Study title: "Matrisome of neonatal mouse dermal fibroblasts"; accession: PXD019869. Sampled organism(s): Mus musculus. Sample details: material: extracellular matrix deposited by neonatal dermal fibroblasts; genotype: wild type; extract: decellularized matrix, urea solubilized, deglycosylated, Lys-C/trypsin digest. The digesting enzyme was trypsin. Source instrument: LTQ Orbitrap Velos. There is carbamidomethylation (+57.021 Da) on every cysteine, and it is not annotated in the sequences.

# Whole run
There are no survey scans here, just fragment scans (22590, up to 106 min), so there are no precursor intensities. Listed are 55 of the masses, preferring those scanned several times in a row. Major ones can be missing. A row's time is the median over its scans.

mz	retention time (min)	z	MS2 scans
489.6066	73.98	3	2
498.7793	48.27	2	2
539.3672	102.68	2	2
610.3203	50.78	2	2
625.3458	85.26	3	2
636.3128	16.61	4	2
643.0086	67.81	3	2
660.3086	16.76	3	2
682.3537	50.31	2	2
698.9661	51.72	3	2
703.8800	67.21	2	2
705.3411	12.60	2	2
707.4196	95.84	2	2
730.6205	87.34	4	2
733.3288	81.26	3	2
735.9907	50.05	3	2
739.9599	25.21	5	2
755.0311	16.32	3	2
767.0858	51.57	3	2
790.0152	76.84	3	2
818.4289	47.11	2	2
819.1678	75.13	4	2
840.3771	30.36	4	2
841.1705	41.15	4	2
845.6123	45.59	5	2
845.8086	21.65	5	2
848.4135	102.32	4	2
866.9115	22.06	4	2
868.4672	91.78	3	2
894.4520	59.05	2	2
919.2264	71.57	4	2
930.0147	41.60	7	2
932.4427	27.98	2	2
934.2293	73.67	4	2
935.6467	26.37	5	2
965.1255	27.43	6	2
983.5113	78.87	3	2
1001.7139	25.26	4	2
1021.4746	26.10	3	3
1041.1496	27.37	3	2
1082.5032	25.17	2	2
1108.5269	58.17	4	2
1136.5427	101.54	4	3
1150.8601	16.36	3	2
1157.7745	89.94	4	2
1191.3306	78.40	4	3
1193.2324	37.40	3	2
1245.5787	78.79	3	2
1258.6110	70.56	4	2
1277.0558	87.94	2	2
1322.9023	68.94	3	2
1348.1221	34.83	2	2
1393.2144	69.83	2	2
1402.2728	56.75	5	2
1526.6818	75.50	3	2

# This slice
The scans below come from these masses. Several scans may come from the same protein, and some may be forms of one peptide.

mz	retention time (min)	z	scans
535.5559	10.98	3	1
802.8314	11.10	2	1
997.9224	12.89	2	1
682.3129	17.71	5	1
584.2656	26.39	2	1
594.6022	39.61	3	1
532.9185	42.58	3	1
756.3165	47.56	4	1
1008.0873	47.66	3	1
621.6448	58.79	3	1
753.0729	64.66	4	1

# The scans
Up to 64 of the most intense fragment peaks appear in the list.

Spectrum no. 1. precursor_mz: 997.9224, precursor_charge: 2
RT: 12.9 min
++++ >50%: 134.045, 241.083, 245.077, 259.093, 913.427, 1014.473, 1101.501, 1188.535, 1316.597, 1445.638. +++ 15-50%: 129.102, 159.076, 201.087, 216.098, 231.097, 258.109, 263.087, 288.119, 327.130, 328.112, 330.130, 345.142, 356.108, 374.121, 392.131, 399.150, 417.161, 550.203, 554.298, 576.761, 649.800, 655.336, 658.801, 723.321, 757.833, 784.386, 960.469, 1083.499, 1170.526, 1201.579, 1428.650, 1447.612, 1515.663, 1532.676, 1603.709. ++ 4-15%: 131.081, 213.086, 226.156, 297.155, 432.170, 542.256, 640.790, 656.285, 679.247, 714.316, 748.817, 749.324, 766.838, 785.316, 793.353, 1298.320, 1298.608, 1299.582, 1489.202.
Possible identities:
  KPAQETEETSSQESAEED (0.99)
Explained peaks: 131.081 (int(SA-CO)), 134.045 (y1), 159.076 (int(SA)), 201.087 (int(AE)), 213.086 (int(ET-H2O)), 216.098 (int(SQ)), 226.156 (b2), 231.097 (int(ET)), 241.083 (int(EE-H2O)), 245.077 (y2-H2O), 258.109 (int(QE)), 259.093 (int(EE)), 263.087 (y2), 288.119 (int(ESA)), 297.155 (int(PAQ)), 327.130 (int(SQE-H2O)), 330.130 (int(AEE)), 345.142 (int(SQE)), 374.121 (y3-H2O), 392.131 (y3), 417.161 (int(ESAE)), 432.170 (int(SSQE)), 542.256 (b10-H2O 2+), 550.203 (y5), 554.298 (b5), 649.800 (b12-H2O 2+), 655.336 (b6), 656.285 (int(PAQETE)), 658.801 (b12 2+), 679.247 (y6), 714.316 (b13-H2O 2+), 723.321 (b13 2+), 757.833 (b14-H2O 2+), 766.838 (b14 2+), 784.386 (b7), 793.353 (b15-H2O 2+), 913.427 (b8), 1014.473 (b9), 1083.499 (b10-H2O), 1101.501 (b10), 1170.526 (b11-H2O), 1188.535 (b11), 1299.582 (b12-NH3), 1316.597 (b12), 1445.638 (b13), 1515.663 (b14-NH3), 1532.676 (b14), 1603.709 (b15)

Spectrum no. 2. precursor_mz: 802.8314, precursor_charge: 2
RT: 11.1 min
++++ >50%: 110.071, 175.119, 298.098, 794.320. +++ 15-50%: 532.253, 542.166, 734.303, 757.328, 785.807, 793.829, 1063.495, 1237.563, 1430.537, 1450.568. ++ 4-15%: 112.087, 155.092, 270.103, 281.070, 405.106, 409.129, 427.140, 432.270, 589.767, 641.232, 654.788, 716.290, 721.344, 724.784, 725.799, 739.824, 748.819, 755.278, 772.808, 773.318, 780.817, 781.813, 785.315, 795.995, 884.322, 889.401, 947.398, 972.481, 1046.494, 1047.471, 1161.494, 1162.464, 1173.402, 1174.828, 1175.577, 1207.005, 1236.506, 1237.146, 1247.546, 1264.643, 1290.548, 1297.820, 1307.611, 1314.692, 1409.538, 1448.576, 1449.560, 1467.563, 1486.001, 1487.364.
Possible identities:
  HCEDVNECETRR (0.99)
Explained peaks: 110.071 (imm. H), 112.087 (imm. R-NH3), 175.119 (y1), 270.103 (a2), 298.098 (b2), 405.106 (int(CED)), 409.129 (b3-H2O), 427.140 (b3), 432.270 (y3), 532.253 (y8 2+), 542.166 (b4), 589.767 (y9 2+), 641.232 (b5), 721.344 (y5), 734.303 (y11 2+), 755.278 (b6), 793.829 (parent-H2O 2+), 794.320 (parent-NH3 2+), 884.322 (b7), 947.398 (y7-NH3), 1063.495 (y8), 1161.494 (y9-NH3), 1173.402 (b9), 1290.548 (y10-NH3), 1430.537 (b11), 1450.568 (y11-NH3)

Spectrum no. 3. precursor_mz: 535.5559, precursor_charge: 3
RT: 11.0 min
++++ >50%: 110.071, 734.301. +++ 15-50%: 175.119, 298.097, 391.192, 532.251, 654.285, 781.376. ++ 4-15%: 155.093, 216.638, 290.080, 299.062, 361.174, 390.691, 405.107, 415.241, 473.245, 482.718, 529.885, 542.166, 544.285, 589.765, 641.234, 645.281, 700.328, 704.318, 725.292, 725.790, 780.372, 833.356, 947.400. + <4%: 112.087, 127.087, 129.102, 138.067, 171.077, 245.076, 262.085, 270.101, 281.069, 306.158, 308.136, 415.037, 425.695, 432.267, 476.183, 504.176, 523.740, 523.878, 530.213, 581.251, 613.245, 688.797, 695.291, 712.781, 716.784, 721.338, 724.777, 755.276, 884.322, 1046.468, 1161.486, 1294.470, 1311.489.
Same neutral mass as scan 2, at another charge and at about the same time. Recurring here: scan 2's b6, b7, y1, y3, y5, y8 2+, y9 2+ and y11 2+.
Possible identities:
  HCEDVNECETRR (0.99)
Explained peaks: 110.071 (imm. H), 112.087 (imm. R-NH3), 175.119 (y1), 216.638 (y3 2+), 245.076 (int(ED)), 262.085 (int(CE-CO)), 270.101 (a2), 290.080 (int(CE)), 298.097 (b2), 361.174 (y5 2+), 405.107 (int(CED)), 415.241 (y3-NH3), 425.695 (y6 2+), 432.267 (y3), 482.718 (y7 2+), 504.176 (int(CEDV)), 523.740 (y8-NH3 2+), 529.885 (parent-NH3 3+), 532.251 (y8 2+), 542.166 (b4), 544.285 (y4-NH3), 581.251 (y9-NH3 2+), 589.765 (y9 2+), 641.234 (b5), 645.281 (y10-H2O 2+), 654.285 (y10 2+), 704.318 (y5-NH3), 721.338 (y5), 725.292 (y11-H2O 2+), 725.790 (y11-NH3 2+), 734.301 (y11 2+), 755.276 (b6), 833.356 (y6-NH3), 884.322 (b7), 947.400 (y7-NH3), 1046.468 (y8-NH3), 1161.486 (y9-NH3)

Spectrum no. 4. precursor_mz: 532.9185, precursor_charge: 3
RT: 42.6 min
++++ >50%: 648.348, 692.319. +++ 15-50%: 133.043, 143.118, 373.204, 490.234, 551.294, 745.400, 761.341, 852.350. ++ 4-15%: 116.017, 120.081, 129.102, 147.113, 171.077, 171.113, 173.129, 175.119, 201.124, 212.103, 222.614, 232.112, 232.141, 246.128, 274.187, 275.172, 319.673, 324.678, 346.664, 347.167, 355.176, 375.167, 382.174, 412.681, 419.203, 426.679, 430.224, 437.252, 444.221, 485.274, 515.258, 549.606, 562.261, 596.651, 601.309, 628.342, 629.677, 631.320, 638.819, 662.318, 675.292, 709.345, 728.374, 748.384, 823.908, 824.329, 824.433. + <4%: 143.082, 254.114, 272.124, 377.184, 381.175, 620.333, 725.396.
Possible identities:
  CLRFDCPPNYVR (0.99)
Explained peaks: 120.081 (imm. F), 133.043 (a1), 175.119 (y1), 212.103 (int(PN)), 246.128 (a2), 274.187 (y2), 324.678 (y5 2+), 346.664 (b5 2+), 373.204 (y6 2+), 375.167 (int(PNY)), 377.184 (int(NYV)), 419.203 (int(RFD)), 426.679 (b6 2+), 430.224 (b3), 437.252 (y3), 551.294 (y4), 631.320 (y5-NH3), 648.348 (y5), 662.318 (y10 2+), 675.292 (b5-NH3), 692.319 (b5), 728.374 (y6-NH3), 745.400 (y6), 852.350 (b6)

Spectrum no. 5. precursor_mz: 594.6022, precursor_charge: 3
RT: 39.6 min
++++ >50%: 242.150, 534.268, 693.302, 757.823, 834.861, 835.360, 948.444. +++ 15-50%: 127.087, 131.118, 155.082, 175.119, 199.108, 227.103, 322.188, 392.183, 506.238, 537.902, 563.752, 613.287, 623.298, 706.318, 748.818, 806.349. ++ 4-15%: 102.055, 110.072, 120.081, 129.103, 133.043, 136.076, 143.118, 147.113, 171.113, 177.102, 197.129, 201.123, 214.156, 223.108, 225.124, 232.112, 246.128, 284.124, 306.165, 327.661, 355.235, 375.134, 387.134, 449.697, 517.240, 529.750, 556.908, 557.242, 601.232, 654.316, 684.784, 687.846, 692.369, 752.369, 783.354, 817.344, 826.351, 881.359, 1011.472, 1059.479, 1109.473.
Possible identities:
  IGPECVDIDECRYR (0.99)
Explained peaks: 102.055 (imm. E), 127.087 (int(GP-CO)), 133.043 (imm. C(cam)), 136.076 (imm. Y), 143.118 (a2), 155.082 (int(GP)), 171.113 (b2), 175.119 (y1), 199.108 (int(PE-CO)), 227.103 (int(PE)), 284.124 (int(GPE)), 327.661 (y4 2+), 375.134 (int(CVD)), 387.134 (int(PEC)), 392.183 (y5 2+), 449.697 (y6 2+), 506.238 (y7 2+), 537.902 (y12 3+), 556.908 (y13 3+), 557.242 (b5), 563.752 (y8 2+), 601.232 (int(PECVD)), 613.287 (y9 2+), 654.316 (y4), 684.784 (y10-NH3 2+), 693.302 (y10 2+), 748.818 (y11-H2O 2+), 757.823 (y11 2+), 783.354 (y5), 806.349 (y12 2+), 826.351 (y13-NH3 2+), 834.861 (y13 2+), 835.360 (y13 2+ isotope), 881.359 (y6-NH3), 1011.472 (y7), 1109.473 (y8-NH3)

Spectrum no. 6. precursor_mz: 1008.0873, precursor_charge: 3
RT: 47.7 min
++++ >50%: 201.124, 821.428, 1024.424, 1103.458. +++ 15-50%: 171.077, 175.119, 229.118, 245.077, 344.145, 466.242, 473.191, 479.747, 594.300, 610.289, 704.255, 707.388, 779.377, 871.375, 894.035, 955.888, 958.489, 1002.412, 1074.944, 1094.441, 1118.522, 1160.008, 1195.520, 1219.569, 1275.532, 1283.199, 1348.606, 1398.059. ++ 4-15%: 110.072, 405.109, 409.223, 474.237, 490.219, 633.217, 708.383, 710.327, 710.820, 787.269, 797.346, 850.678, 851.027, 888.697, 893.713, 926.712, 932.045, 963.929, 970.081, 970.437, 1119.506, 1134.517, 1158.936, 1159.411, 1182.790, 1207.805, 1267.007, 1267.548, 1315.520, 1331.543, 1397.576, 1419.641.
Possible identities:
  DLDECALGTHN(deam)CSEAETCHNIQGSFR (0.95)
Explained peaks: 110.072 (imm. H), 175.119 (y1), 201.124 (a2), 229.118 (b2), 245.077 (int(DE)), 344.145 (b3), 405.109 (int(DEC)), 409.223 (y3), 466.242 (y4), 473.191 (b4), 479.747 (y8 2+), 594.300 (y5), 610.289 (y10 2+), 633.217 (b5), 704.255 (b6), 707.388 (y6), 710.327 (y12 2+), 821.428 (y7), 932.045 (y24 3+), 955.888 (y16 2+), 958.489 (y8), 1002.412 (parent-NH3 3+), 1024.424 (y17 2+), 1074.944 (y18 2+), 1094.441 (b10-H2O), 1103.458 (y19 2+), 1118.522 (y9), 1160.008 (y20 2+), 1195.520 (y21 2+), 1219.569 (y10), 1267.007 (y22-NH3 2+), 1275.532 (y22 2+), 1331.543 (y23-NH3 2+), 1348.606 (y11), 1397.576 (y24 2+), 1419.641 (y12)

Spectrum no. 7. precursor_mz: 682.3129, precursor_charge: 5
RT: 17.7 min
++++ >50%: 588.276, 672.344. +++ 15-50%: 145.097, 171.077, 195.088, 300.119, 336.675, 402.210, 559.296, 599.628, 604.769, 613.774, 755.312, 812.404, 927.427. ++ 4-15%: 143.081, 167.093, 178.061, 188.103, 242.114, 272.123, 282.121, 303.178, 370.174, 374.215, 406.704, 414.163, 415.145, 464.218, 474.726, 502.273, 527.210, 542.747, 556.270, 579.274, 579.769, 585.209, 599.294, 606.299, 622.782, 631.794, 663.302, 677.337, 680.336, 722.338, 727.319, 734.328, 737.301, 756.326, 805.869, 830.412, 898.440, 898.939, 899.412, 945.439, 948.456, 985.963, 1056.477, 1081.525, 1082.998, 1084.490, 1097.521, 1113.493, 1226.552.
Possible identities:
  GHSGM(ox)DGLKGQP(ox)GAQGVKGEP(ox)GAP(ox)GENGTP(ox)GQAGAR (0.35)
Explained peaks: 143.081 (int(P(ox)G-CO)), 167.093 (a2), 171.077 (int(P(ox)G)), 195.088 (b2), 242.114 (int(QP(ox))), 272.123 (int(GTP(ox))), 282.121 (b3), 300.119 (int(GEP(ox))), 303.178 (y3), 336.675 (y7 2+), 370.174 (int(QP(ox)GA)), 374.215 (y4), 406.704 (y9-H2O 2+), 414.163 (int(P(ox)GEN)), 464.218 (y10-NH3 2+), 502.273 (y5), 542.747 (b11 2+), 559.296 (y6), 613.774 (y13-NH3 2+), 663.302 (b14 2+), 672.344 (y7), 722.338 (b23 3+), 727.319 (b15 2+), 734.328 (y16-NH3 2+), 812.404 (y9-H2O), 830.412 (y9), 899.412 (b9), 927.427 (y10-NH3), 1056.477 (y11-NH3), 1082.998 (b23 2+), 1084.490 (b11), 1097.521 (y24-NH3 2+), 1113.493 (y12-NH3)

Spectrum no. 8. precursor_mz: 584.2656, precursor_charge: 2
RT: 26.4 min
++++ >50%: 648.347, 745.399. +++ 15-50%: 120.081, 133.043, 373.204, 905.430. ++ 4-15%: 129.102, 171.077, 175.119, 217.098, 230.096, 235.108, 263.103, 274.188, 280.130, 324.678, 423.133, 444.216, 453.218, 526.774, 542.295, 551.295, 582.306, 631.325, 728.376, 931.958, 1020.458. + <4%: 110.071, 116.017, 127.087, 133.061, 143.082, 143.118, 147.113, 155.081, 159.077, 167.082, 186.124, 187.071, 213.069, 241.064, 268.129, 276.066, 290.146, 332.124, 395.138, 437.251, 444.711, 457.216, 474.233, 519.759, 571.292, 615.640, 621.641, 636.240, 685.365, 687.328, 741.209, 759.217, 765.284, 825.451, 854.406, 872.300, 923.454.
Relative to scan 4, this peptide measures about 429.22 Da lighter. Shared peaks include that scan's y1, y2, y3, y4, y5, y5 2+, y6 and y6 2+. Shifted by that mass: scan 4's b5 to 263.103 (b2 here), b6 to 423.133 (b3 here).
Possible identities:
  FDCPPNYVR (0.99)
Explained peaks: 120.081 (imm. F), 133.043 (imm. C(cam)), 175.119 (y1), 235.108 (a2), 263.103 (b2), 274.188 (y2), 276.066 (int(DC)), 324.678 (y5 2+), 373.204 (y6 2+), 395.138 (a3), 423.133 (b3), 437.251 (y3), 444.711 (y7-NH3 2+), 453.218 (y7 2+), 474.233 (int(PNYV)), 551.295 (y4), 571.292 (int(PPNYV)), 631.325 (y5-NH3), 648.347 (y5), 728.376 (y6-NH3), 745.399 (y6), 905.430 (y7), 1020.458 (y8)

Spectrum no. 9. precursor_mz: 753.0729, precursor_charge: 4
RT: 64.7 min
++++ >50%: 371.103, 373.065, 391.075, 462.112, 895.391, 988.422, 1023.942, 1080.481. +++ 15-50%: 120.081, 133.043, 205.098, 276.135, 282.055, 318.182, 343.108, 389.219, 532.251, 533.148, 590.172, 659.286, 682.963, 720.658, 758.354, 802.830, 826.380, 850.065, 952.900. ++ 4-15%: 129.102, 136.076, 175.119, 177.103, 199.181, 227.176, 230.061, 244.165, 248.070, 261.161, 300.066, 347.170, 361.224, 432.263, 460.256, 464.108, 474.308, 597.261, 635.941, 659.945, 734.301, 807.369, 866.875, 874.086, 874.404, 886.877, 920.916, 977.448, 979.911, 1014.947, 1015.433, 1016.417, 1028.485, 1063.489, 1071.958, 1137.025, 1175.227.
Possible identities: unknown

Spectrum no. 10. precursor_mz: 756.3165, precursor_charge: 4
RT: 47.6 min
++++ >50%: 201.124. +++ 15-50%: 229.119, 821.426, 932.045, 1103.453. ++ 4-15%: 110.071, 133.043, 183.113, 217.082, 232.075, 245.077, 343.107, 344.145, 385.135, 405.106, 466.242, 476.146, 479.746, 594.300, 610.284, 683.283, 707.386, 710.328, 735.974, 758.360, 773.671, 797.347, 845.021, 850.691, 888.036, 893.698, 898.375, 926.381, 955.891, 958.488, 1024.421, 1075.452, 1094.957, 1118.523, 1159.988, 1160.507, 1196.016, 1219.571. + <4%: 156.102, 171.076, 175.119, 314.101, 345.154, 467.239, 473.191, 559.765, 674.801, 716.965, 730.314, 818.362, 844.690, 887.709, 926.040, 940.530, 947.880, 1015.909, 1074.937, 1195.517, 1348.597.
Same neutral mass as scan 6, in a different charge state and at about the same time. The peaks in common include scan 6's y12 2+, y16 2+, y17 2+, y18 2+, y19 2+, y20 2+, y21 2+ and y24 3+.
Possible identities:
  DLDECALGTHN(deam)CSEAETCHNIQGSFR (0.99)
Explained peaks: 110.071 (imm. H), 133.043 (imm. C(cam)), 175.119 (y1), 201.124 (a2), 217.082 (int(SE)), 229.119 (b2), 232.075 (int(CA)), 245.077 (int(DE)), 344.145 (b3), 405.106 (int(DEC)), 466.242 (y4), 473.191 (b4), 476.146 (int(DECA)), 479.746 (y8 2+), 559.765 (y9 2+), 594.300 (y5), 610.284 (y10 2+), 674.801 (y11 2+), 683.283 (y17 3+), 707.386 (y6), 710.328 (y12 2+), 716.965 (y18 3+), 735.974 (y19 3+), 773.671 (y20 3+), 797.347 (y21 3+), 818.362 (y14 2+), 821.426 (y7), 850.691 (y22 3+), 893.698 (y23 3+), 898.375 (y15 2+), 932.045 (y24 3+), 955.891 (y16 2+), 958.488 (y8), 1015.909 (y17-NH3 2+), 1024.421 (y17 2+), 1074.937 (y18 2+), 1103.453 (y19 2+), 1118.523 (y9), 1159.988 (y20 2+), 1195.517 (y21 2+), 1196.016 (y21 2+ isotope), 1219.571 (y10), 1348.597 (y11)

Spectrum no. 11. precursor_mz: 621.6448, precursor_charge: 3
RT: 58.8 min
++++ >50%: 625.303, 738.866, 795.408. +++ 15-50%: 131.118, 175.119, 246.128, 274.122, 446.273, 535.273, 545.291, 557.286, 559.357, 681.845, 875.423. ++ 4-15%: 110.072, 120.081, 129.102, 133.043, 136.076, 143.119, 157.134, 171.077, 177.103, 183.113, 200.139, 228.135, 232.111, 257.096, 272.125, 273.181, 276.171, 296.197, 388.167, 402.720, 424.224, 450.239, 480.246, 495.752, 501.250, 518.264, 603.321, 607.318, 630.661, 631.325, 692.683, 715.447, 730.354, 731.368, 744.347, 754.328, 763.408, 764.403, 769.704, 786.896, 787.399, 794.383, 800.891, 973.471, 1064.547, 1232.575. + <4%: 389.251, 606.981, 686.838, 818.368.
Possible identities:
  LCLNICVGESGDRLTR (0.99)
Explained peaks: 133.043 (imm. C(cam)), 175.119 (y1), 200.139 (int(LN-CO)), 228.135 (int(LN)), 246.128 (a2), 273.181 (y4 2+), 274.122 (b2), 276.171 (y2), 388.167 (int(CLN)), 389.251 (y3), 402.720 (y7 2+), 495.752 (y9 2+), 501.250 (b4), 545.291 (y10 2+), 625.303 (y11 2+), 681.845 (y12 2+), 730.354 (y13-NH3 2+), 738.866 (y13 2+), 786.896 (y14-NH3 2+), 787.399 (y7-NH3), 794.383 (b14 2+), 795.408 (y14 2+), 875.423 (y15 2+), 973.471 (y9-NH3), 1232.575 (y11-NH3)
Looks chimeric with: TRPEFYLNSHM(ox)DQQGVISAIR (4+), giving 446.273 (y4), 559.357 (y5), 631.325 (b5), 715.447 (y7)

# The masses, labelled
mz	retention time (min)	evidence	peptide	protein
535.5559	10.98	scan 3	HCEDVNECETRR	Fbln2
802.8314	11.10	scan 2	HCEDVNECETRR	Fbln2
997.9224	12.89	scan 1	KPAQETEETSSQESAEED	Hmga2
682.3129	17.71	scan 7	GHSGM(ox)DGLKGQP(ox)GAQGVKGEP(ox)GAP(ox)GENGTP(ox)GQAGAR (only a guess)	Col1a2, if the peptide is right
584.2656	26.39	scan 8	FDCPPNYVR	Fbln2
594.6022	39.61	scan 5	IGPECVDIDECRYR	Efemp2
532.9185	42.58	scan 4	CLRFDCPPNYVR	Fbln2
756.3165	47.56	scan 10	DLDECALGTHN(deam)CSEAETCHNIQGSFR	Fbln2
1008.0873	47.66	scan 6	DLDECALGTHN(deam)CSEAETCHNIQGSFR	Fbln2
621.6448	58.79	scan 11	LCLNICVGESGDRLTR	Rpl11
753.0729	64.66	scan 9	unlabelled	-

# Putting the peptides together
- Scans 2, 3, 4, 6, 8 and 10: 4 peptides of Fibulin-2 (Fbln2, P37889). These scans cover residues 977-988 and 1062-1099 of its 1221 residues.